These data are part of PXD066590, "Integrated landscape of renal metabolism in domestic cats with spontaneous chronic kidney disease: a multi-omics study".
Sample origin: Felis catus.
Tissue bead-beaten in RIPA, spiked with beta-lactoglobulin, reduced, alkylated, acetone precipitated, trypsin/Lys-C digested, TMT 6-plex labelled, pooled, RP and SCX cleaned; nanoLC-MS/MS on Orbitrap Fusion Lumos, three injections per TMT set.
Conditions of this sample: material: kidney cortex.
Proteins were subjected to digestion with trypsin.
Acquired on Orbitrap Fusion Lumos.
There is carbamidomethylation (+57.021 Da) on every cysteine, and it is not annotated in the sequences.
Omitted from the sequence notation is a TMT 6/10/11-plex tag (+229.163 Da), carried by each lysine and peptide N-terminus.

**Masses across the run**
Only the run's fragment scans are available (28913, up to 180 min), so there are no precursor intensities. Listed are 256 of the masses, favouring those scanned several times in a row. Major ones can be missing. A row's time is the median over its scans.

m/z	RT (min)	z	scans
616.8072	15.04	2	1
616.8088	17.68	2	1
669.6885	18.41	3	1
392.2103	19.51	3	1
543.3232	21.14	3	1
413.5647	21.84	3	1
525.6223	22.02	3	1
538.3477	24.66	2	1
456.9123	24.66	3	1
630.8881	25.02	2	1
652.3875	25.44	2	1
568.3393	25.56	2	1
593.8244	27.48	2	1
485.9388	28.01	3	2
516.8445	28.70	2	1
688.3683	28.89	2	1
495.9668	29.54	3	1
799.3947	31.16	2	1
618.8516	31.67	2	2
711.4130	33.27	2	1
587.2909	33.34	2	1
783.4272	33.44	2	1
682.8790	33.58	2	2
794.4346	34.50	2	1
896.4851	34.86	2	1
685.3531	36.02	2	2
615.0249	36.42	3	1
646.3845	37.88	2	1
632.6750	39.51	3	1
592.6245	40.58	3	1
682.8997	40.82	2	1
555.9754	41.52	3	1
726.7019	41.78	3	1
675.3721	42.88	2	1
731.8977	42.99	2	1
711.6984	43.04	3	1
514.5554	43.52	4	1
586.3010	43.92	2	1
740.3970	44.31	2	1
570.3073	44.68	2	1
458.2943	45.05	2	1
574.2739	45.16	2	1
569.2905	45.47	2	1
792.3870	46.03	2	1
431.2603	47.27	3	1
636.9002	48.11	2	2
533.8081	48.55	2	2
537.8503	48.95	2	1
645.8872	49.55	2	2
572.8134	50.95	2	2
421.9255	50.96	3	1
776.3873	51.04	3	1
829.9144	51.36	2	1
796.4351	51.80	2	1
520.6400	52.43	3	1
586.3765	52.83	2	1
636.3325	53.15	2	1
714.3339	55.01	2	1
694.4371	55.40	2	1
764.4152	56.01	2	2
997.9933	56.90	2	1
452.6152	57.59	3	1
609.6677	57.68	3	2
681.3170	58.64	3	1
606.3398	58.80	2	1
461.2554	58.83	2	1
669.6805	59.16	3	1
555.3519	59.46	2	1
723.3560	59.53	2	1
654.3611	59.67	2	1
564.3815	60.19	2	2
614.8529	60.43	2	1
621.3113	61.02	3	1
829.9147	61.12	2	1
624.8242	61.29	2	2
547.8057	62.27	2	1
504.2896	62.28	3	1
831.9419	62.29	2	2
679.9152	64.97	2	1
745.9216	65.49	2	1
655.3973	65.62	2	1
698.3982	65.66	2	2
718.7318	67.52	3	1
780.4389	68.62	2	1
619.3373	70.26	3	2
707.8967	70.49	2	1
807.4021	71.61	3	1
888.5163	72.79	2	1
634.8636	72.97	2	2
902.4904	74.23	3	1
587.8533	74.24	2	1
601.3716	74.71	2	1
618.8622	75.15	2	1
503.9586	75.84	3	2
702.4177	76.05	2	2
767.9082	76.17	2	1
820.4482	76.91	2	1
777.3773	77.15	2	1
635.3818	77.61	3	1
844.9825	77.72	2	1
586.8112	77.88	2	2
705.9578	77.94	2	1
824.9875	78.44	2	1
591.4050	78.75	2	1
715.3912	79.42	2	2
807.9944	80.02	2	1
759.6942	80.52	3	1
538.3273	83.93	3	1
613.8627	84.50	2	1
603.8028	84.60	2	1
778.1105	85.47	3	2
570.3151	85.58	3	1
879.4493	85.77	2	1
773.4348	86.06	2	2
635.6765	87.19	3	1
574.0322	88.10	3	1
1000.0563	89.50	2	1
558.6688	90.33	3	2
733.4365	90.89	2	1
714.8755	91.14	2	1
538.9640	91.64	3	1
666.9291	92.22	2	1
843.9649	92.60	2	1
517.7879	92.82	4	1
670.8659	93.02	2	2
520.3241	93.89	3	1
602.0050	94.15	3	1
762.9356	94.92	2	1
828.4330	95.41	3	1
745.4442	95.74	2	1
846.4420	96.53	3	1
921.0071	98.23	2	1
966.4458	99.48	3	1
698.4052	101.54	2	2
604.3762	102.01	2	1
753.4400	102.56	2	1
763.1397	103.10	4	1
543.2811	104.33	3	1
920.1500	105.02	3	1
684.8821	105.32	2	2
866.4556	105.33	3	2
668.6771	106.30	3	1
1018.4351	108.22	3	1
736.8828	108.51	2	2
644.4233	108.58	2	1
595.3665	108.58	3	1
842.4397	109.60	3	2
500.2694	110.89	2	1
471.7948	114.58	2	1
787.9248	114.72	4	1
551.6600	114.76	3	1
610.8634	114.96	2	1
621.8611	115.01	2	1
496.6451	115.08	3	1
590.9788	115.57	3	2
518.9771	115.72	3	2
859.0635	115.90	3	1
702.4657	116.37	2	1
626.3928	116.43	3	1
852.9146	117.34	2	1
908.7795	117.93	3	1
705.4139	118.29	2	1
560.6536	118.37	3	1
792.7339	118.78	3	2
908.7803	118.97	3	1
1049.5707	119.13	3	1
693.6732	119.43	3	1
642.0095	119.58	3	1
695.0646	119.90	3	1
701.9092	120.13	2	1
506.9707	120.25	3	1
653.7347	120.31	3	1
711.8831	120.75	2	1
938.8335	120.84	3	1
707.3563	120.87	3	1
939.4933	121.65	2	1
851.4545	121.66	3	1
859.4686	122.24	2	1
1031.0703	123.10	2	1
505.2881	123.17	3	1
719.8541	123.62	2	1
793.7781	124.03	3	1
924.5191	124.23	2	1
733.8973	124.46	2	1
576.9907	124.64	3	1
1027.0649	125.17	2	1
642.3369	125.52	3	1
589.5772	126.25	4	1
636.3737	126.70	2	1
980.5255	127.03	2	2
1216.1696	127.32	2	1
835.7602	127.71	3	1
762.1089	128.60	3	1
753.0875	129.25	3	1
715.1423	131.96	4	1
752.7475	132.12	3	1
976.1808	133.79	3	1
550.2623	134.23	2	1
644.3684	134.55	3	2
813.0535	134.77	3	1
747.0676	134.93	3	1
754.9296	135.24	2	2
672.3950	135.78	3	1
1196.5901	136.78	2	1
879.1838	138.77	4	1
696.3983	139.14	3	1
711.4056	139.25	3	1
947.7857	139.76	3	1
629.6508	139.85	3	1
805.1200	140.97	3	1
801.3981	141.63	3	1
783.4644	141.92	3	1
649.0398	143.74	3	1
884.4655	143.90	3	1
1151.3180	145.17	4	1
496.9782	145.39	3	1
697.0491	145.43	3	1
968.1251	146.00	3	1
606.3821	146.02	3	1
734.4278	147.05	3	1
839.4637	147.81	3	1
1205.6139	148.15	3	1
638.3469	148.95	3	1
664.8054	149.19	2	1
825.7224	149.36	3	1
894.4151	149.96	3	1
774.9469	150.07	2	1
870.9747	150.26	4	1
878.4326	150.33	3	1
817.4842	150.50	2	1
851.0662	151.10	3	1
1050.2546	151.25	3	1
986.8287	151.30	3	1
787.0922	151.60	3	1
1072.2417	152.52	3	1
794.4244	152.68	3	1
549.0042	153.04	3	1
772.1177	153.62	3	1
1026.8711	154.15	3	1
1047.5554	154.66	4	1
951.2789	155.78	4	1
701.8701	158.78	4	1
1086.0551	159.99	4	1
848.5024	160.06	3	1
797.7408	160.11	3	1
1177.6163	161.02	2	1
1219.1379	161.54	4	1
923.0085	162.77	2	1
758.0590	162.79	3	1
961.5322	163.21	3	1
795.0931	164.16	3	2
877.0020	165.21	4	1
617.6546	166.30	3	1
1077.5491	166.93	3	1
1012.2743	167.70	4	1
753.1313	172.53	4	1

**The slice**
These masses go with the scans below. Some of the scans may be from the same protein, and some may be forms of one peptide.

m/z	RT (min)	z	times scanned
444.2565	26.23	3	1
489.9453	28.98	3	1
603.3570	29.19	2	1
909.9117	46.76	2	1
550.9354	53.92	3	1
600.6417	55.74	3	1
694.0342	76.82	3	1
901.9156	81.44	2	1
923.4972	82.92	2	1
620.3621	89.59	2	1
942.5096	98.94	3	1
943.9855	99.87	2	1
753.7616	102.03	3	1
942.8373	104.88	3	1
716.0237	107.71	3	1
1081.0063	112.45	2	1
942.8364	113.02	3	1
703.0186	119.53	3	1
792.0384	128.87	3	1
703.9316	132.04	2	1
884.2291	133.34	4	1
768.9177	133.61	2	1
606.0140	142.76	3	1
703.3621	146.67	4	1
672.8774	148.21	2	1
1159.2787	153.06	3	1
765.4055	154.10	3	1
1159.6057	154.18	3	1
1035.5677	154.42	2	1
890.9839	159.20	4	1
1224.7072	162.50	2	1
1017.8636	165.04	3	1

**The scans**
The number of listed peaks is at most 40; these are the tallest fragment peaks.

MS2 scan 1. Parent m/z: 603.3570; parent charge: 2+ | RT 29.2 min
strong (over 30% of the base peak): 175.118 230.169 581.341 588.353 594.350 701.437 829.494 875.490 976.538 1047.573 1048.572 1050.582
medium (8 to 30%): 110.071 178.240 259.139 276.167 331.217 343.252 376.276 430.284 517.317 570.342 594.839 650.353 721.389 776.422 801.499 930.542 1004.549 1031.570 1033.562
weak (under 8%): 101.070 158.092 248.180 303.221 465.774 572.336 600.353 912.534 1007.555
Peptide matches:
* TVSALQTTR | 99%
Source protein: Xanthine dehydrogenase/oxidase (XDH, Q9MYW6)
Annotation:
m/z 101.070: Q immonium
m/z 158.092: y1-NH3+
m/z 175.118: y1+
m/z 230.169: tag ion
m/z 259.139: y2-NH3+
m/z 276.167: y2+
m/z 303.221: a1+
m/z 331.217: b1+
m/z 430.284: b2+
m/z 517.317: b3+
m/z 570.342: b4-H2O+
m/z 588.353: b4+
m/z 594.350: parent-H2O++
m/z 594.839: parent-NH3++
m/z 701.437: b5+
m/z 776.422: y7+
m/z 801.499: a6+
m/z 829.494: b6+
m/z 875.490: y8+
m/z 912.534: b7-H2O+
m/z 930.542: b7+

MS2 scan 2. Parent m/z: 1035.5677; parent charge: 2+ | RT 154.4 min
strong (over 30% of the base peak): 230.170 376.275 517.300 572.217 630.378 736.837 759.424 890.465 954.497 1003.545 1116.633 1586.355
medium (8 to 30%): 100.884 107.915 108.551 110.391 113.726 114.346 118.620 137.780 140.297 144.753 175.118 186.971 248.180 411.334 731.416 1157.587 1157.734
Peptide matches:
* MGVLEMLLPGQPETVAR | 90%
Source protein: Glutathione synthetase (GSS, A0ABI8A7W8)
Annotation:
m/z 175.118: y1+
m/z 230.170: tag ion
m/z 517.300: b3+
m/z 630.378: b4+
m/z 759.424: b5+
m/z 890.465: b6+
m/z 954.497: y9+
m/z 1003.545: b7+
m/z 1116.633: b8+

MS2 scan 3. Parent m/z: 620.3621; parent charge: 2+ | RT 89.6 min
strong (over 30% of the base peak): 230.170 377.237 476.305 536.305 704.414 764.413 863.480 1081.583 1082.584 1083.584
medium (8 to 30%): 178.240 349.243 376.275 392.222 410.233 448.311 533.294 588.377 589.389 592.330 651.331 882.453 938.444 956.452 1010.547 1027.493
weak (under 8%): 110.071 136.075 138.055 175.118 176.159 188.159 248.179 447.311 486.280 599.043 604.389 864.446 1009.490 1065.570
Peptide matches:
* FVMEAGK | 80%
Source protein: Beta-mannosidase (MANBA, A0ABI7YBW0), if the peptide is right
Annotation:
m/z 230.170: tag ion
m/z 349.243: a1+
m/z 376.275: y1+
m/z 377.237: b1+
m/z 448.311: a2+
m/z 476.305: b2+
m/z 764.413: y5+
m/z 863.480: y6+
m/z 864.446: b6+

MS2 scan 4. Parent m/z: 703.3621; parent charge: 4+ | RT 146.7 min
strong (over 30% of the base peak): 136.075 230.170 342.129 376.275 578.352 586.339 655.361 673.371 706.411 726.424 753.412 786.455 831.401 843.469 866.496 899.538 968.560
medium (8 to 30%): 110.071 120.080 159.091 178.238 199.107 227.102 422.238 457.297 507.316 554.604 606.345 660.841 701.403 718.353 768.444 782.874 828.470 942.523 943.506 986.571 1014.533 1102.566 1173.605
Peptide matches:
* NLESLLSYPEDFACVHQAMK | 99%
Source protein: Serpin domain-containing protein (SERPING1, A0ABI7Y7Z6)
Annotation:
m/z 110.071: H immonium
m/z 120.080: F immonium
m/z 136.075: Y immonium
m/z 199.107: internal PE-CO
m/z 227.102: internal PE
m/z 230.170: tag ion
m/z 342.129: internal PED
m/z 376.275: y1+
m/z 422.238: y5++
m/z 457.297: b2+
m/z 507.316: y2+
m/z 554.604: y12+++
m/z 578.352: y3+
m/z 586.339: b3+
m/z 655.361: b4-H2O+
m/z 660.841: y9++
m/z 673.371: b4+
m/z 706.411: y4+
m/z 718.353: y10++
m/z 768.444: b5-H2O+
m/z 782.874: y11++
m/z 786.455: b5+
m/z 831.401: y12++
m/z 843.469: y5+
m/z 899.538: b6+
m/z 968.560: b7-H2O+
m/z 986.571: b7+
m/z 1102.566: y7+
m/z 1173.605: y8+
Further peaks fit a co-eluting peptide: AFTGFIVEADTPGVQIGR, 3+, precursor 703.05. Ions: b4+ 606.345, y7+ 726.424, b5+ 753.412, b6+ 866.496

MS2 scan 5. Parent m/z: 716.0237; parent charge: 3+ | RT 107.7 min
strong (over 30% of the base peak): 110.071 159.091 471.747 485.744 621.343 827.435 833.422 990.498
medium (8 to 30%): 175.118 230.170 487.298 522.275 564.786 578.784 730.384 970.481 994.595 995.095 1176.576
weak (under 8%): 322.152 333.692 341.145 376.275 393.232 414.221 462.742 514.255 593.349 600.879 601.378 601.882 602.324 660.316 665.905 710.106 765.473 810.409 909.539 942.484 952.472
Peptide matches:
* YEVPDHWYPQDLQAR | 99%
Source protein: glutathione transferase (A0ABI7ZEY2)
Annotation:
m/z 110.071: H immonium
m/z 159.091: W immonium
m/z 175.118: y1+
m/z 230.170: tag ion
m/z 341.145: internal PQD
m/z 393.232: b1+
m/z 414.221: y7++
m/z 485.744: b6++
m/z 487.298: y4+
m/z 522.275: b2+
m/z 578.784: b7++
m/z 593.349: a3+
m/z 602.324: y5+
m/z 621.343: b3+
m/z 660.316: b8++
m/z 730.384: y6+
m/z 810.409: y7-NH3+
m/z 827.435: y7+
m/z 833.422: b5+
m/z 942.484: a6+
m/z 952.472: b6-H2O+
m/z 970.481: b6+
m/z 990.498: y8+
m/z 1176.576: y9+

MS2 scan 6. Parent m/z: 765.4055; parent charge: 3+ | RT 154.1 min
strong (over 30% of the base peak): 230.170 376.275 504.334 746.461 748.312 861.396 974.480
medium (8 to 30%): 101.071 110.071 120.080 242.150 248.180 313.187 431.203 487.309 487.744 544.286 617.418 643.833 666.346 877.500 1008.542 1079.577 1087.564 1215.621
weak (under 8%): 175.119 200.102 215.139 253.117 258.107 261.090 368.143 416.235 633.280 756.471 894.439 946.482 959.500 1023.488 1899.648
Peptide matches:
* ENCDIIIQAMMEIQK | 99%
Source protein: Single-pass membrane protein with coiled-coil domains 3 (SMCO3, A0ABI7ZVH3)
Annotation:
m/z 101.071: Q immonium
m/z 200.102: internal QA
m/z 230.170: tag ion
m/z 242.150: internal IQ
m/z 261.090: internal ME
m/z 313.187: internal IQA
m/z 376.275: y1+
m/z 487.309: y2-NH3+
m/z 504.334: y2+
m/z 617.418: y3+
m/z 633.280: b3+
m/z 746.461: y4+
m/z 748.312: b4+
m/z 861.396: b5+
m/z 877.500: y5+
m/z 946.482: a6+
m/z 959.500: y14-H2O++
m/z 974.480: b6+
m/z 1008.542: y6+
m/z 1079.577: y7+
m/z 1087.564: b7+
m/z 1215.621: b8+

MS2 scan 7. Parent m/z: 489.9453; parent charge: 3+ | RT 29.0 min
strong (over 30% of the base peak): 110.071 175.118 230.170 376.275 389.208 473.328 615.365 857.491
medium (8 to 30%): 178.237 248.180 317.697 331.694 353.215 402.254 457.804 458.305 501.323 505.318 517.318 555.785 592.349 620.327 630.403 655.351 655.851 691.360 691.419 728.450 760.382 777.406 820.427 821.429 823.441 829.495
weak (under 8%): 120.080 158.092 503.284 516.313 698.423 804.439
Peptide matches:
* RFEDVSEK | 99%
Source protein: Glutathione synthetase (GSS, A0ABI8A7W8)
Annotation:
m/z 120.080: F immonium
m/z 230.170: tag ion
m/z 331.694: b3++
m/z 376.275: y1+
m/z 389.208: b4++
m/z 505.318: y2+
m/z 516.313: b2-NH3+
m/z 592.349: y3+
m/z 691.419: y4+
m/z 760.382: b4-NH3+
m/z 777.406: b4+

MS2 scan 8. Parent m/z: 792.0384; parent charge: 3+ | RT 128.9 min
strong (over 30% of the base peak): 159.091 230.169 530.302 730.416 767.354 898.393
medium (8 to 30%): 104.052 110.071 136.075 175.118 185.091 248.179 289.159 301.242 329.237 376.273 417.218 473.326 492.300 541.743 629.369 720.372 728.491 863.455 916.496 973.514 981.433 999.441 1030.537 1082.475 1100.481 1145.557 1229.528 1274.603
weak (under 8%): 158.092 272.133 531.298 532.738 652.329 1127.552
Peptide matches:
* VYCDMTTEN[Deamidated]GGWTVIQNR | 90%
Source protein: Fibrinogen beta chain (FGB, A0ABI7Z0Z5)
Annotation:
m/z 104.052: M immonium
m/z 136.075: Y immonium
m/z 158.092: y1-NH3+
m/z 159.091: W immonium
m/z 175.118: y1+
m/z 230.169: tag ion
m/z 272.133: y2-NH3+
m/z 289.159: y2+
m/z 301.242: a1+
m/z 329.237: b1+
m/z 417.218: y3+
m/z 492.300: b2+
m/z 530.302: y4+
m/z 629.369: y5+
m/z 652.329: b3+
m/z 730.416: y6+
m/z 767.354: b4+
m/z 898.393: b5+
m/z 916.496: y7+
m/z 973.514: y8+
m/z 981.433: b6-H2O+
m/z 999.441: b6+
m/z 1030.537: y9+
m/z 1082.475: b7-H2O+
m/z 1100.481: b7+
m/z 1127.552: y10-H2O+
m/z 1145.557: y10+
m/z 1229.528: b8+
m/z 1274.603: y11+

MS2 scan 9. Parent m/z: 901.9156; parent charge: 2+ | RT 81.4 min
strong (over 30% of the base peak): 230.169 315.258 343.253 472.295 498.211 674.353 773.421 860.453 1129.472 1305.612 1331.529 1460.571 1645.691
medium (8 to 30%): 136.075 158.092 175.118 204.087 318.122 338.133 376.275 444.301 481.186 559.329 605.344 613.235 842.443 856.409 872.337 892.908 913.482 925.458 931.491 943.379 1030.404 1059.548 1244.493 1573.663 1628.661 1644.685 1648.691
Peptide matches:
* LESDVSAQMDYCR | 99%
Source protein: Fibrinogen beta chain (FGB, A0ABI7Z0Z5)
Annotation:
m/z 136.075: Y immonium
m/z 158.092: y1-NH3+
m/z 175.118: y1+
m/z 230.169: tag ion
m/z 315.258: a1+
m/z 318.122: y2-NH3+
m/z 343.253: b1+
m/z 444.301: a2+
m/z 472.295: b2+
m/z 481.186: y3-NH3+
m/z 498.211: y3+
m/z 559.329: b3+
m/z 613.235: y4+
m/z 674.353: b4+
m/z 773.421: b5+
m/z 842.443: b6-H2O+
m/z 860.453: b6+
m/z 872.337: y6+
m/z 892.908: parent-H2O++
m/z 913.482: b7-H2O+
m/z 931.491: b7+
m/z 943.379: y7+
m/z 1030.404: y8+
m/z 1059.548: b8+
m/z 1129.472: y9+
m/z 1244.493: y10+
m/z 1305.612: b10+
m/z 1331.529: y11+
m/z 1460.571: y12+

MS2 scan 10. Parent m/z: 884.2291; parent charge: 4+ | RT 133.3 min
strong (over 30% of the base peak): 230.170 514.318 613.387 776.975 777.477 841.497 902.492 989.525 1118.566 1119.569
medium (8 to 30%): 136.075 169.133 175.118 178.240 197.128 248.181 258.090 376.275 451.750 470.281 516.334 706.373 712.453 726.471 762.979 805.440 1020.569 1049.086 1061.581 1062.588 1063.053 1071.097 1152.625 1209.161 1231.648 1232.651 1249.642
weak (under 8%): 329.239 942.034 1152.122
Peptide matches:
* VGQVIDPVTGKPCAGTTYLESPVSLETTR | 90%
Source protein: Mitochondrial ribosomal protein S17 (MRPS17, A0ABI7XP30)
Annotation:
m/z 136.075: Y immonium
m/z 169.133: internal PV-CO
m/z 175.118: y1+
m/z 197.128: internal PV
m/z 230.170: tag ion
m/z 258.090: internal PC
m/z 329.239: b1+
m/z 451.750: y8++
m/z 514.318: b3+
m/z 516.334: internal TGK
m/z 613.387: b4+
m/z 706.373: y6+
m/z 712.453: internal PVTGK
m/z 726.471: b5+
m/z 776.975: b11++
m/z 777.477: b11++ isotope
m/z 805.440: y7+
m/z 841.497: b6+
m/z 902.492: y8+
m/z 989.525: y9+
m/z 1061.581: b17-H2O++
m/z 1118.566: y10+
m/z 1119.569: y10+ isotope
m/z 1152.122: b18++
m/z 1152.625: b18++ isotope
m/z 1231.648: y11+
m/z 1232.651: y11+ isotope

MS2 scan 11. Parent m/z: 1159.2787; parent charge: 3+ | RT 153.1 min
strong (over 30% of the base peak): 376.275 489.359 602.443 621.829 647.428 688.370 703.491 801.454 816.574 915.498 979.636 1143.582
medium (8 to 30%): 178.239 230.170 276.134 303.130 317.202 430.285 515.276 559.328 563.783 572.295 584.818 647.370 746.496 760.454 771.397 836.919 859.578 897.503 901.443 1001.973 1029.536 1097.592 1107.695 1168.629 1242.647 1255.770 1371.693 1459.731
Peptide matches:
* SIEELNNNVESVSQSSSSTFQYITLLK | 99%
Source protein: Fibrinogen beta chain (FGB, A0ABI7Z0Z5)
Annotation:
m/z 230.170: tag ion
m/z 276.134: internal FQ
m/z 303.130: internal SQS
m/z 317.202: b1+
m/z 376.275: y1+
m/z 430.285: b2+
m/z 489.359: y2+
m/z 559.328: b3+
m/z 602.443: y3+
m/z 688.370: b4+
m/z 703.491: y4+
m/z 801.454: b5+
m/z 816.574: y5+
m/z 915.498: b6+
m/z 979.636: y6+
m/z 1029.536: b7+
m/z 1107.695: y7+
m/z 1143.582: b8+
m/z 1242.647: b9+
m/z 1371.693: b10+
Further peaks fit a co-eluting peptide: QFAAIHAEAPEFMEMSVEQEILVTGIK, 3+, precursor 1159.61. Ions: b4+ 647.370, y4+ 647.428, y5+ 746.496, b5+ 760.454, y6+ 859.578, b8+ 1097.592, b9+ 1168.629

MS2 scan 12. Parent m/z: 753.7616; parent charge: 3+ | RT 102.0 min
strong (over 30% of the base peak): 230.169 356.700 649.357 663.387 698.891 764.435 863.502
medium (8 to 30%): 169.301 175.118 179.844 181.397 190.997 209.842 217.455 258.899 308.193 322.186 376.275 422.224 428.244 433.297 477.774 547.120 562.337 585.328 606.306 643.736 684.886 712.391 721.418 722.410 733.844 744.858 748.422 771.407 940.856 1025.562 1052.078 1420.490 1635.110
Peptide matches:
* NRPN[Deamidated]SGSLIQVVTTEGK | 65%
* N[Deamidated]RPNSGSLIQVVTTEGK | 35%
Source protein: Dihydropteridine reductase (QDPR, A0ABI7Z0V0)
Annotation (first sequence):
m/z 230.169: tag ion
m/z 356.700: b4++
m/z 376.275: y1+
m/z 433.297: y2+
m/z 562.337: y3+
m/z 585.328: b9++
m/z 649.357: b10++
m/z 663.387: y4+
m/z 698.891: b11++
m/z 712.391: b4+
m/z 722.410: y12-NH3++
m/z 748.422: b12++
m/z 764.435: y5+
m/z 863.502: y6+

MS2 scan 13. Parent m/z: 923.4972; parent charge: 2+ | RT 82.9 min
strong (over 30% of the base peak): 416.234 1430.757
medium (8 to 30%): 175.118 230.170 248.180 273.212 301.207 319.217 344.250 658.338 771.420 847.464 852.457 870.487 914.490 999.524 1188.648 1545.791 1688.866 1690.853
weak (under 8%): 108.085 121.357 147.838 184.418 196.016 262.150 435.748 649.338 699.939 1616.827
Peptide matches:
* AN[Deamidated]GGGALVENTTVGISR | 99%
Source protein: N-acetyltaurine hydrolase (PTER, A0ABI7YS32)
Annotation:
m/z 175.118: y1+
m/z 230.170: tag ion
m/z 262.150: y2+
m/z 273.212: a1+
m/z 301.207: b1+
m/z 416.234: b2+
m/z 658.338: b6+
m/z 771.420: b7+
m/z 847.464: y8+
m/z 870.487: b8+
m/z 914.490: parent-H2O++
m/z 999.524: b9+
m/z 1188.648: y11+
m/z 1430.757: y15+
m/z 1545.791: y16+

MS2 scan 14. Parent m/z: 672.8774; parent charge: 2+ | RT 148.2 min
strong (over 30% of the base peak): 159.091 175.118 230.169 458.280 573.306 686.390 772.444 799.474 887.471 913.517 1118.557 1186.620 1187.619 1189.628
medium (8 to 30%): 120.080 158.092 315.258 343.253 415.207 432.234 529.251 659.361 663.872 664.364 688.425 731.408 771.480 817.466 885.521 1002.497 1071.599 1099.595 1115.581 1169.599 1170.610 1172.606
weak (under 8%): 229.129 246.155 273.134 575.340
Peptide matches:
* LDDLINWAR | 99%
Source protein: NADH dehydrogenase [ubiquinone] iron-sulfur protein 7, mitochondrial (NDUFS7, A0ABI8A0B3)
Annotation:
m/z 158.092: y1-NH3+
m/z 159.091: W immonium
m/z 175.118: y1+
m/z 229.129: y2-NH3+
m/z 230.169: tag ion
m/z 246.155: y2+
m/z 315.258: a1+
m/z 343.253: b1+
m/z 415.207: y3-NH3+
m/z 432.234: y3+
m/z 458.280: b2+
m/z 529.251: y4-NH3+
m/z 573.306: b3+
m/z 659.361: y5+
m/z 663.872: parent-H2O++
m/z 664.364: parent-NH3++
m/z 686.390: b4+
m/z 771.480: a5+
m/z 772.444: y6+
m/z 799.474: b5+
m/z 885.521: a6+
m/z 887.471: y7+
m/z 913.517: b6+
m/z 1002.497: y8+
m/z 1071.599: a7+
m/z 1099.595: b7+

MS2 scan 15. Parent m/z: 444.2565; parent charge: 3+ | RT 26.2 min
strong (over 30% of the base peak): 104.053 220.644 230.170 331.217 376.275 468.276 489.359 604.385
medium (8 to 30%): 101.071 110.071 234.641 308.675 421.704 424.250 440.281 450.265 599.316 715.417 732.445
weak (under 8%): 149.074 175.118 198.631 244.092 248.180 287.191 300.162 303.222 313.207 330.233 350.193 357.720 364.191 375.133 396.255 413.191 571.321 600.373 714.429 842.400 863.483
Peptide matches:
* THMQDLK | 99%
Source protein: Septin (SEPTIN7, A0ABI7WKN7)
Annotation:
m/z 101.071: Q immonium
m/z 104.053: M immonium
m/z 110.071: H immonium
m/z 230.170: tag ion
m/z 234.641: b2++
m/z 244.092: internal QD
m/z 300.162: b3++
m/z 303.222: a1+
m/z 331.217: b1+
m/z 357.720: y4-H2O++
m/z 364.191: b4++
m/z 375.133: internal MQD
m/z 376.275: y1+
m/z 413.191: b5-NH3++
m/z 421.704: b5++
m/z 440.281: a2+
m/z 450.265: b2-H2O+
m/z 468.276: b2+
m/z 489.359: y2+
m/z 571.321: a3+
m/z 599.316: b3+
m/z 604.385: y3+
m/z 714.429: y4-H2O+
m/z 715.417: y4-NH3+
m/z 732.445: y4+
m/z 842.400: b5+
m/z 863.483: y5+

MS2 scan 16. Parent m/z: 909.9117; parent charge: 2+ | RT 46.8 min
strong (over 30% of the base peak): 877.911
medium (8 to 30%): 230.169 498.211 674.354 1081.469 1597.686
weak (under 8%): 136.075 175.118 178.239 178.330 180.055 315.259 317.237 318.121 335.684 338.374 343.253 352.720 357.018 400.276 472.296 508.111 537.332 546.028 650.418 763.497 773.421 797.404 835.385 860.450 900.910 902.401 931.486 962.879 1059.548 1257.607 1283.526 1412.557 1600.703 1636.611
Against scan 9, the neutral mass is about 15.99 Da heavier. Recurring here: scan 9's b2+, b4+, b5+, b6+, b7+, b8+, y1+ and y3+.
Peptide matches:
* LESDVSAQM[Oxidation]DYCR | 99%
Source protein: Fibrinogen beta chain (FGB, A0ABI7Z0Z5)
Annotation:
m/z 136.075: Y immonium
m/z 175.118: y1+
m/z 230.169: tag ion
m/z 315.259: a1+
m/z 318.121: y2-NH3+
m/z 343.253: b1+
m/z 472.296: b2+
m/z 498.211: y3+
m/z 674.354: b4+
m/z 773.421: b5+
m/z 860.450: b6+
m/z 877.911: parent-CH4SO++
m/z 900.910: parent-H2O++
m/z 931.486: b7+
m/z 1059.548: b8+
m/z 1081.469: y9-CH4SO+
m/z 1257.607: b10-CH4SO+
m/z 1283.526: y11-CH4SO+

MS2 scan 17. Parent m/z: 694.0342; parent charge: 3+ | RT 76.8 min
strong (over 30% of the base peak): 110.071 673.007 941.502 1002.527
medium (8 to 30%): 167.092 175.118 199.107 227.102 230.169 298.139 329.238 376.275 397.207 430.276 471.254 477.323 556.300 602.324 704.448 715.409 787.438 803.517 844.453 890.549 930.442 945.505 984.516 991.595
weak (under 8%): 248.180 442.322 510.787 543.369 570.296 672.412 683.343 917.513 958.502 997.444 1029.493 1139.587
Peptide matches:
* VLTEDGTGHPEIGDAIAR | 99%
Source protein: Farnesyl pyrophosphate synthase (FDPS, A0ABI7WY04)
Annotation:
m/z 110.071: H immonium
m/z 175.118: y1+
m/z 199.107: internal PE-CO
m/z 227.102: internal PE
m/z 230.169: tag ion
m/z 329.238: b1+
m/z 397.207: internal PEIG
m/z 430.276: y4+
m/z 442.322: b2+
m/z 471.254: y9++
m/z 543.369: b3+
m/z 570.296: b9++
m/z 602.324: y6+
m/z 672.412: b4+
m/z 683.343: b11++
m/z 715.409: y7+
m/z 787.438: b5+
m/z 844.453: b6+
m/z 917.513: a7+
m/z 941.502: y9+
m/z 945.505: b7+
m/z 984.516: b8-H2O+
m/z 1002.527: b8+
m/z 1139.587: b9+

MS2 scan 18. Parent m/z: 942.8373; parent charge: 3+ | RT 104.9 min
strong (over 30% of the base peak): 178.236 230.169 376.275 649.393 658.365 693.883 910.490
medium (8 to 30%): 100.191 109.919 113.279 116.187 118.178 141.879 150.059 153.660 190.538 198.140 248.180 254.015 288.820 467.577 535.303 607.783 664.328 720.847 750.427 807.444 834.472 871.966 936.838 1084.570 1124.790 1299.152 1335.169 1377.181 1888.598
Peptide matches:
* QIKENEN[Deamidated]AINEYSSELEK | 45%
* QIKEN[Deamidated]ENAINEYSSELEK | 35%
* Q[Deamidated]IKENENAINEYSSELEK | 10%
Source protein: Fibrinogen beta chain (FGB, A0ABI7Z0Z5)
Annotation (first sequence):
m/z 230.169: tag ion
m/z 376.275: y1+
m/z 658.365: b7++
m/z 664.328: y9++
m/z 693.883: b8++
m/z 750.427: b9++
m/z 807.444: b10++
m/z 834.472: y5+
m/z 871.966: b11++
m/z 936.838: parent-H2O+++
m/z 1084.570: y7+

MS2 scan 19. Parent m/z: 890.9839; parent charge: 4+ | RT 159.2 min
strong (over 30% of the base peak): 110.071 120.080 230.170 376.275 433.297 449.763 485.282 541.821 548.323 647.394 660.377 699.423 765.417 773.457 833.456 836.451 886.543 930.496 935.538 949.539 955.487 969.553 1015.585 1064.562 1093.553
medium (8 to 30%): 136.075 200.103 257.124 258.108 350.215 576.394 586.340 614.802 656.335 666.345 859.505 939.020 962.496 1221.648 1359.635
Peptide matches:
* TIESILEPVAQQISHLVIMHEEGEVDGK selected as M+1 | 90%
Source protein: Vinculin (A0ABI7ZZK2)
Annotation:
m/z 110.071: H immonium
m/z 230.170: tag ion
m/z 350.215: internal HLV
m/z 376.275: y1+
m/z 433.297: y2+
m/z 548.323: y3+
m/z 614.802: y9++
m/z 647.394: y4+
m/z 660.377: b4+
m/z 773.457: b5+
m/z 833.456: y6+
m/z 886.543: b6+
m/z 962.496: y7+
m/z 1015.585: b7+
m/z 1359.635: y10+

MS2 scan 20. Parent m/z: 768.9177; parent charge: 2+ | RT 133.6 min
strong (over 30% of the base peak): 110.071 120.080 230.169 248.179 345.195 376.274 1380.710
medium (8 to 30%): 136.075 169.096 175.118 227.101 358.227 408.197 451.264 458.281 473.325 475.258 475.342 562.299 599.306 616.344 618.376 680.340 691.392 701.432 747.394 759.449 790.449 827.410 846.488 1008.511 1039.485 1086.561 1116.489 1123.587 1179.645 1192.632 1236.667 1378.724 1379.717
Peptide matches:
* DIASMPLELYR | 99%
Source protein: VWFA domain-containing protein (COL6A2, A0ABI8AFK9)
Annotation:
m/z 136.075: Y immonium
m/z 175.118: y1+
m/z 230.169: tag ion
m/z 345.195: b1+
m/z 451.264: y3+
m/z 458.281: b2+
m/z 562.299: y4-H2O+
m/z 616.344: b4+
m/z 747.394: b5+
m/z 790.449: y6+
m/z 1008.511: y8+
m/z 1086.561: b8+
m/z 1192.632: y10+

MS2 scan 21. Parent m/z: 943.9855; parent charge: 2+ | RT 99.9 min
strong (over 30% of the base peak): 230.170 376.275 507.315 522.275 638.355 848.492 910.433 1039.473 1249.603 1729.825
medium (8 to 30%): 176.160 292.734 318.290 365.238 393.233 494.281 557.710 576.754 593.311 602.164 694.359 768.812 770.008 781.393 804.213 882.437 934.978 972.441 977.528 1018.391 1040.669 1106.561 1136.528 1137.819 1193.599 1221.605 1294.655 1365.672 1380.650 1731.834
Peptide matches:
* YEATSEEPIMMK | 99%
Source protein: N-acetyltaurine hydrolase (PTER, A0ABI7YS32)
Annotation:
m/z 230.170: tag ion
m/z 365.238: a1+
m/z 376.275: y1+
m/z 393.233: b1+
m/z 494.281: a2+
m/z 507.315: y2+
m/z 522.275: b2+
m/z 593.311: b3+
m/z 638.355: y3+
m/z 694.359: b4+
m/z 781.393: b5+
m/z 848.492: y5+
m/z 882.437: a6+
m/z 910.433: b6+
m/z 934.978: parent-H2O++
m/z 977.528: y6+
m/z 1039.473: b7+
m/z 1136.528: b8+
m/z 1193.599: y8+
m/z 1249.603: b9+
m/z 1294.655: y9+
m/z 1380.650: b10+

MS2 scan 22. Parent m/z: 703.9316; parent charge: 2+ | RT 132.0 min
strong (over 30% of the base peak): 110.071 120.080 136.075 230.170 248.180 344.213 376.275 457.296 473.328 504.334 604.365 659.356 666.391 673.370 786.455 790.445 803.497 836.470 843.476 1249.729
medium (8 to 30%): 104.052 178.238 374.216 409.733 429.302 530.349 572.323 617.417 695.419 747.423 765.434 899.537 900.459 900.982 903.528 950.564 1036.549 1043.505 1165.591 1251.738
Peptide matches:
* NLFWIQK | 99%
Source protein: N-acetyltaurine hydrolase (PTER, A0ABI7YS32)
Annotation:
m/z 120.080: F immonium
m/z 230.170: tag ion
m/z 344.213: b1+
m/z 376.275: y1+
m/z 429.302: a2+
m/z 457.296: b2+
m/z 504.334: y2+
m/z 604.365: b3+
m/z 617.417: y3+
m/z 695.419: parent-NH3++
m/z 790.445: b4+
m/z 803.497: y4+
m/z 903.528: b5+
m/z 950.564: y5+

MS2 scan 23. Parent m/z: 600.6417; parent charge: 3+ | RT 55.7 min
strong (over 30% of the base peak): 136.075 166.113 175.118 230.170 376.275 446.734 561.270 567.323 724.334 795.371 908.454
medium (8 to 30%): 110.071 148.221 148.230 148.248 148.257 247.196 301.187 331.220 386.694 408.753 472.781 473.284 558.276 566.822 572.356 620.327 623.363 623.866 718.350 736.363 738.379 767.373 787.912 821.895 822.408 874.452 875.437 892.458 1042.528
Peptide matches:
* SEDYALPSYVDRR | 99%
Source protein: Cytochrome c oxidase subunit 4 (COX4I1, A0ABI7WGZ5)
Annotation:
m/z 136.075: Y immonium
m/z 166.113: y2++
m/z 175.118: y1+
m/z 230.170: tag ion
m/z 331.220: y2+
m/z 446.734: y7++
m/z 561.270: b3+
m/z 620.327: y10++
m/z 718.350: internal PSYVDR
m/z 724.334: b4+
m/z 767.373: a5+
m/z 795.371: b5+
m/z 874.452: y7-H2O+
m/z 875.437: y7-NH3+
m/z 892.458: y7+
m/z 908.454: b6+

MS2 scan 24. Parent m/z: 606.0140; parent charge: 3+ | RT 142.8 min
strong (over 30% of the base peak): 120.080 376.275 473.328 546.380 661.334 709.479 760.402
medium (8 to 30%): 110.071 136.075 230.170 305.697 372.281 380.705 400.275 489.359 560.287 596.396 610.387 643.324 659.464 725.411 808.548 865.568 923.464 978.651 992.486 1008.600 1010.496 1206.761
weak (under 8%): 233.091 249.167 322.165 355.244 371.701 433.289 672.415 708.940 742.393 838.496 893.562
Peptide matches:
* ESNTVYSFLGLK | 99%
Source protein: SH3 domain binding glutamate rich protein like 2 (SH3BGRL2, A0ABI7Y875)
Annotation:
m/z 120.080: F immonium
m/z 136.075: Y immonium
m/z 230.170: tag ion
m/z 376.275: y1+
m/z 489.359: y2+
m/z 546.380: y3+
m/z 560.287: b3+
m/z 643.324: b4-H2O+
m/z 659.464: y4+
m/z 661.334: b4+
m/z 742.393: b5-H2O+
m/z 760.402: b5+
m/z 893.562: y6+
m/z 923.464: b6+
m/z 992.486: b7-H2O+
m/z 1010.496: b7+
Further peaks fit a co-eluting peptide: GIPVLVGLLDHPK, 3+, precursor 606.05. Ions: b2+ 400.275, y2+ 473.328, b4+ 596.396, y3+ 610.387, b5+ 709.479, y4+ 725.411, b6+ 808.548, y5+ 838.496, b7+ 865.568, b8+ 978.651, y7+ 1008.600, b10+ 1206.761

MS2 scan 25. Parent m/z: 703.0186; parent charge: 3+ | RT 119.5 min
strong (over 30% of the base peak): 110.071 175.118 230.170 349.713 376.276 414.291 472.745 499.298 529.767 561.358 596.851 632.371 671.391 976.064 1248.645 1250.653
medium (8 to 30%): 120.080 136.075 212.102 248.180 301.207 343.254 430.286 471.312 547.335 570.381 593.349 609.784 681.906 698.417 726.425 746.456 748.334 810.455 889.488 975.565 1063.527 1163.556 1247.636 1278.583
Peptide matches:
* ALFHMDNCYNIPNIR | 99%
Source protein: Xanthine dehydrogenase/oxidase (XDH, Q9MYW6)
Annotation:
m/z 110.071: H immonium
m/z 120.080: F immonium
m/z 136.075: Y immonium
m/z 175.118: y1+
m/z 212.102: internal PN
m/z 230.170: tag ion
m/z 301.207: b1+
m/z 349.713: b4++
m/z 414.291: b2+
m/z 472.745: b6++
m/z 499.298: y4+
m/z 529.767: b7++
m/z 561.358: b3+
m/z 609.784: b8++
m/z 698.417: b4+
m/z 726.425: y6+
m/z 748.334: b10++
m/z 889.488: y7+
m/z 1163.556: y9+
m/z 1278.583: y10+

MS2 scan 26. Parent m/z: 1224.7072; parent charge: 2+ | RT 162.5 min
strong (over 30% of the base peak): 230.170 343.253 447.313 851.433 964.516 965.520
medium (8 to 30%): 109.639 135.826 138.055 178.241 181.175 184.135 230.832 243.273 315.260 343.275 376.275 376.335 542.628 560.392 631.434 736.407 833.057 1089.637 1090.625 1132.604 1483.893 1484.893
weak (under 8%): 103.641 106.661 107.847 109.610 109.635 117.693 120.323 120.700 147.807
Peptide matches:
* ITYEDLPAIITIEDAIAK selected as M+1 | 99%
Source protein: Xanthine dehydrogenase/oxidase (XDH, Q9MYW6)
Annotation:
m/z 230.170: tag ion
m/z 315.260: a1+
m/z 343.253: b1+
m/z 376.275: y1+
m/z 447.313: y2+
m/z 560.392: y3+
m/z 631.434: y4+
m/z 736.407: b4+
m/z 851.433: b5+
m/z 964.516: b6+
m/z 965.520: b6+ isotope
m/z 1089.637: y8+
m/z 1132.604: b8+
m/z 1483.893: y12+
m/z 1484.893: y12+ isotope

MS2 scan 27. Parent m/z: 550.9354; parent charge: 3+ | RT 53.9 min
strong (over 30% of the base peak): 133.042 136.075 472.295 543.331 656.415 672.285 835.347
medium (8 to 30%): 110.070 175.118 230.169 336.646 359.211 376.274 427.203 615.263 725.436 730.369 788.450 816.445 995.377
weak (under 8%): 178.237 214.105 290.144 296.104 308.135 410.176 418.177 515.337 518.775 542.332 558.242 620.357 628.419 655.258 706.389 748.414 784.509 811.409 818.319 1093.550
Peptide matches:
* ELALCYGGMHDR | 99%
Source protein: Xanthine dehydrogenase/oxidase (XDH, Q9MYW6)
Annotation:
m/z 110.070: H immonium
m/z 133.042: C(cam) immonium
m/z 136.075: Y immonium
m/z 175.118: y1+
m/z 214.105: y3++
m/z 230.169: tag ion
m/z 290.144: y2+
m/z 308.135: y5++
m/z 336.646: y6++
m/z 359.211: b1+
m/z 410.176: y3-NH3+
m/z 418.177: y7++
m/z 427.203: y3+
m/z 472.295: b2+
m/z 515.337: a3+
m/z 543.331: b3+
m/z 558.242: y4+
m/z 615.263: y5+
m/z 628.419: a4+
m/z 655.258: y6-NH3+
m/z 656.415: b4+
m/z 672.285: y6+
m/z 788.450: a5+
m/z 816.445: b5+
m/z 818.319: y7-NH3+
m/z 835.347: y7+
m/z 995.377: y8+
m/z 1093.550: b8+

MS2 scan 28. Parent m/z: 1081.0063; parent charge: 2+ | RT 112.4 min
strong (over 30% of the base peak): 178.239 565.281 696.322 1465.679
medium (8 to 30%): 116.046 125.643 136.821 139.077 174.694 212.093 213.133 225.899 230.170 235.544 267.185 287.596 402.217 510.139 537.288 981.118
Peptide matches:
* DGYMPSQYSVQNWEAR selected as M+1 | 60%
Source protein: Glutathione synthetase (GSS, A0ABI8A7W8), if the peptide is right
Annotation:
m/z 230.170: tag ion
m/z 402.217: b2+
m/z 537.288: a3+
m/z 565.281: b3+
m/z 696.322: b4+

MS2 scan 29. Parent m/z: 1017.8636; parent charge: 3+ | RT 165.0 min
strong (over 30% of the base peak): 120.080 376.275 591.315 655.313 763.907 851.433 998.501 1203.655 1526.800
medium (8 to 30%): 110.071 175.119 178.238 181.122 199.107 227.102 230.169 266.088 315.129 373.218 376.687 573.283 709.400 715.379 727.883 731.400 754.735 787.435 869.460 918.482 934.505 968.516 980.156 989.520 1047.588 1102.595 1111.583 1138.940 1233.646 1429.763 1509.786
Peptide matches:
* M[Oxidation]MFPVFLGEQVPPETLASTLAELER selected as M+1 | 65%
* MM[Oxidation]FPVFLGEQVPPETLASTLAELER selected as M+1 | 25%
Source protein: glutathione transferase (A0ABI7ZEY2)
Annotation (first sequence):
m/z 120.080: F immonium
m/z 175.119: y1+
m/z 199.107: internal PE-CO
m/z 227.102: internal PE
m/z 230.169: tag ion
m/z 315.129: internal GEQ
m/z 591.315: b3-CH4SO+
m/z 655.313: b3+
m/z 715.379: y13++
m/z 763.907: y14++
m/z 787.435: b5-CH4SO+
m/z 851.433: b5+
m/z 918.482: y8+
m/z 934.505: b6-CH4SO+
m/z 989.520: y9+
m/z 998.501: b6+
m/z 1047.588: b7-CH4SO+
m/z 1111.583: b7+
m/z 1203.655: y11+
m/z 1233.646: b9-CH4SO+
m/z 1509.786: y14-NH3+
m/z 1526.800: y14+

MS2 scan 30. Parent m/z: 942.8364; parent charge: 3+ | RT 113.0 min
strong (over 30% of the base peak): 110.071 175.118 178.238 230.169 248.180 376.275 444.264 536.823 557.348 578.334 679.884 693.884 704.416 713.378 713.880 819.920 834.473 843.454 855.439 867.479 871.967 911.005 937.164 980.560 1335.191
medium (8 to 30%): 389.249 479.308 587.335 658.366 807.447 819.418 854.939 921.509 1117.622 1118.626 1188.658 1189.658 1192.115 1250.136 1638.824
Peptide matches:
* QIKEN[Deamidated]ENAINEYSSELEK | 90%
Source protein: Fibrinogen beta chain (FGB, A0ABI7Z0Z5)
Annotation:
m/z 230.169: tag ion
m/z 376.275: y1+
m/z 479.308: b4++
m/z 536.823: b5++
m/z 658.366: b7++
m/z 693.884: b8++
m/z 807.447: b10++
m/z 834.473: y5+
m/z 871.967: b11++
m/z 921.509: y6+
m/z 937.164: parent-NH3+++

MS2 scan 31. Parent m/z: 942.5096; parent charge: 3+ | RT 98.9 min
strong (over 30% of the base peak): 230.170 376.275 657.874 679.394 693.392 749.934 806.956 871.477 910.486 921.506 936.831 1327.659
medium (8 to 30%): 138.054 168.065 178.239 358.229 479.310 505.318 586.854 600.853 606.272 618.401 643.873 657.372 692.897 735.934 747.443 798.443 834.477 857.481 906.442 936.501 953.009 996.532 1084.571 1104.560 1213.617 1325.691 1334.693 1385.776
Relative to scan 30, the neutral mass is about 0.98 Da lighter. Recurring here: scan 30's b4++, y1+, y5+ and y6+. Shifted by that mass, divided by the ion's charge: that scan's b7++ to 657.874, b8++ to 693.392, b10++ to 806.956, b11++ to 871.477.
Peptide matches:
* QIKENENAINEYSSELEK | 99%
Source protein: Fibrinogen beta chain (FGB, A0ABI7Z0Z5)
Annotation:
m/z 230.170: tag ion
m/z 358.229: b1+
m/z 376.275: y1+
m/z 479.310: b4++
m/z 505.318: y2+
m/z 600.853: b6++
m/z 618.401: y3+
m/z 657.874: b7++
m/z 693.392: b8++
m/z 747.443: y4+
m/z 749.934: b9++
m/z 798.443: b10-NH3++
m/z 806.956: b10++
m/z 834.477: y5+
m/z 871.477: b11++
m/z 921.506: y6+
m/z 936.501: parent-H2O+++
m/z 936.831: parent-NH3+++
m/z 953.009: b12++
m/z 996.532: b13++
m/z 1084.571: y7+
m/z 1104.560: b15++
m/z 1213.617: y8+
m/z 1327.659: y9+
m/z 1385.776: b8+

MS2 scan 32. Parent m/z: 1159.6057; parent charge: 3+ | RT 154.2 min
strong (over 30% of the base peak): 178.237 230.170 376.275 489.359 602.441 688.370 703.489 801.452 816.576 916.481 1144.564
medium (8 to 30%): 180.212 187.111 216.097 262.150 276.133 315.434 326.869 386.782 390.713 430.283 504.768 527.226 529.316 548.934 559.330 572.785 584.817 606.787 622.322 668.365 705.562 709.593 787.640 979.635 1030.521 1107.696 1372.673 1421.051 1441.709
Against scan 11, this peptide measures about 0.98 Da heavier. Shared peaks include scan 11's b5+, y1+, y2+, y3+, y4+, y5+, y6+ and y7+. Moved by the same mass: that scan's b6+ to 916.481, b7+ to 1030.521, b8+ to 1144.564, b10+ to 1372.673.
Peptide matches:
* SIEELN[Deamidated]NNVESVSQSSSSTFQYITLLK | 98%
Source protein: Fibrinogen beta chain (FGB, A0ABI7Z0Z5)
Annotation:
m/z 216.097: internal SQ
m/z 230.170: tag ion
m/z 276.133: internal FQ
m/z 376.275: y1+
m/z 430.283: b2+
m/z 489.359: y2+
m/z 559.330: b3+
m/z 602.441: y3+
m/z 688.370: b4+
m/z 703.489: y4+
m/z 801.452: b5+
m/z 816.576: y5+
m/z 916.481: b6+
m/z 979.635: y6+
m/z 1030.521: b7+
m/z 1107.696: y7+
m/z 1144.564: b8+
m/z 1372.673: b10+
m/z 1441.709: b11-H2O+

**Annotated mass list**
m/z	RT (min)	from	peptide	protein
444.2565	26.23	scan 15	THMQDLK	SEPTIN7
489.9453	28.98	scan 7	RFEDVSEK	GSS
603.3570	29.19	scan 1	TVSALQTTR	XDH
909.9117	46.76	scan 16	LESDVSAQM[Oxidation]DYCR	FGB
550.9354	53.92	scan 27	ELALCYGGMHDR	XDH
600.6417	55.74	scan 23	SEDYALPSYVDRR	COX4I1
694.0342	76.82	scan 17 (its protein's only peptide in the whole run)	VLTEDGTGHPEIGDAIAR	FDPS (rests on one peptide)
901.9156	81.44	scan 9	LESDVSAQMDYCR	FGB
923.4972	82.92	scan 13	AN[Deamidated]GGGALVENTTVGISR	PTER
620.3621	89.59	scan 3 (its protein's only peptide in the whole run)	FVMEAGK (uncertain)	MANBA, if the peptide is right (rests on one peptide)
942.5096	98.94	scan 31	QIKENENAINEYSSELEK	FGB
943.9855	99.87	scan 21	YEATSEEPIMMK	PTER
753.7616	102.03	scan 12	NRPN[Deamidated]SGSLIQVVTTEGK (site uncertain)	QDPR
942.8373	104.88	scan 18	QIKENEN[Deamidated]AINEYSSELEK (site uncertain)	FGB
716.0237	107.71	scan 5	YEVPDHWYPQDLQAR	glutathione transferase (A0ABI7ZEY2)
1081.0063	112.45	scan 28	DGYMPSQYSVQNWEAR selected as M+1 (uncertain)	GSS, if the peptide is right
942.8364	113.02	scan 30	QIKEN[Deamidated]ENAINEYSSELEK	FGB
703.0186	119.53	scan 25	ALFHMDNCYNIPNIR	XDH
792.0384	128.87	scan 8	VYCDMTTEN[Deamidated]GGWTVIQNR	FGB
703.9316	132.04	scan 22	NLFWIQK	PTER
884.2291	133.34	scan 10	VGQVIDPVTGKPCAGTTYLESPVSLETTR	MRPS17
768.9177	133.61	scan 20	DIASMPLELYR	COL6A2
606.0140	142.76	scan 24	ESNTVYSFLGLK	SH3BGRL2
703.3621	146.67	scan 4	NLESLLSYPEDFACVHQAMK	SERPING1
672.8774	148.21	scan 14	LDDLINWAR	NDUFS7
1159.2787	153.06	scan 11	SIEELNNNVESVSQSSSSTFQYITLLK	FGB
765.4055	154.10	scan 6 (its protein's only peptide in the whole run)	ENCDIIIQAMMEIQK	SMCO3 (rests on one peptide)
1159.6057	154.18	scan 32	SIEELN[Deamidated]NNVESVSQSSSSTFQYITLLK	FGB
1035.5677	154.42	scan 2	MGVLEMLLPGQPETVAR	GSS
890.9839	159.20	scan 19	TIESILEPVAQQISHLVIMHEEGEVDGK selected as M+1	Vinculin (A0ABI7ZZK2)
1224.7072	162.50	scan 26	ITYEDLPAIITIEDAIAK selected as M+1	XDH
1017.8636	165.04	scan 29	M[Oxidation]MFPVFLGEQVPPETLASTLAELER selected as M+1 (site uncertain)	glutathione transferase (A0ABI7ZEY2)

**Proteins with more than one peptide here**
- Scans 1, 25, 26 and 27: 4 peptides of Xanthine dehydrogenase/oxidase (XDH, Q9MYW6). These scans cover residues 449-469, 686-703 and 880-894 of its 1331 residues.
- Scans 2 and 7: 2 peptides of Glutathione synthetase (GSS, A0ABI8A7W8). These scans cover residues 238-245 and 314-330 of its 506 residues. Scan 28 may belong here too.
- Scans 5 and 29: 2 peptides of glutathione transferase (A0ABI7ZEY2). These scans cover residues 115-129 and 155-179 of its 277 residues.
- Scans 8, 9, 11, 16, 18, 30, 31 and 32: 4 peptides of Fibrinogen beta chain (FGB, A0ABI7Z0Z5). These scans cover residues 166-192, 201-218, 252-264 and 308-325 of its 531 residues.
- Scans 13, 21 and 22: 3 peptides of N-acetyltaurine hydrolase (PTER, A0ABI7YS32). These scans cover residues 59-77 and 104-120 of its 364 residues.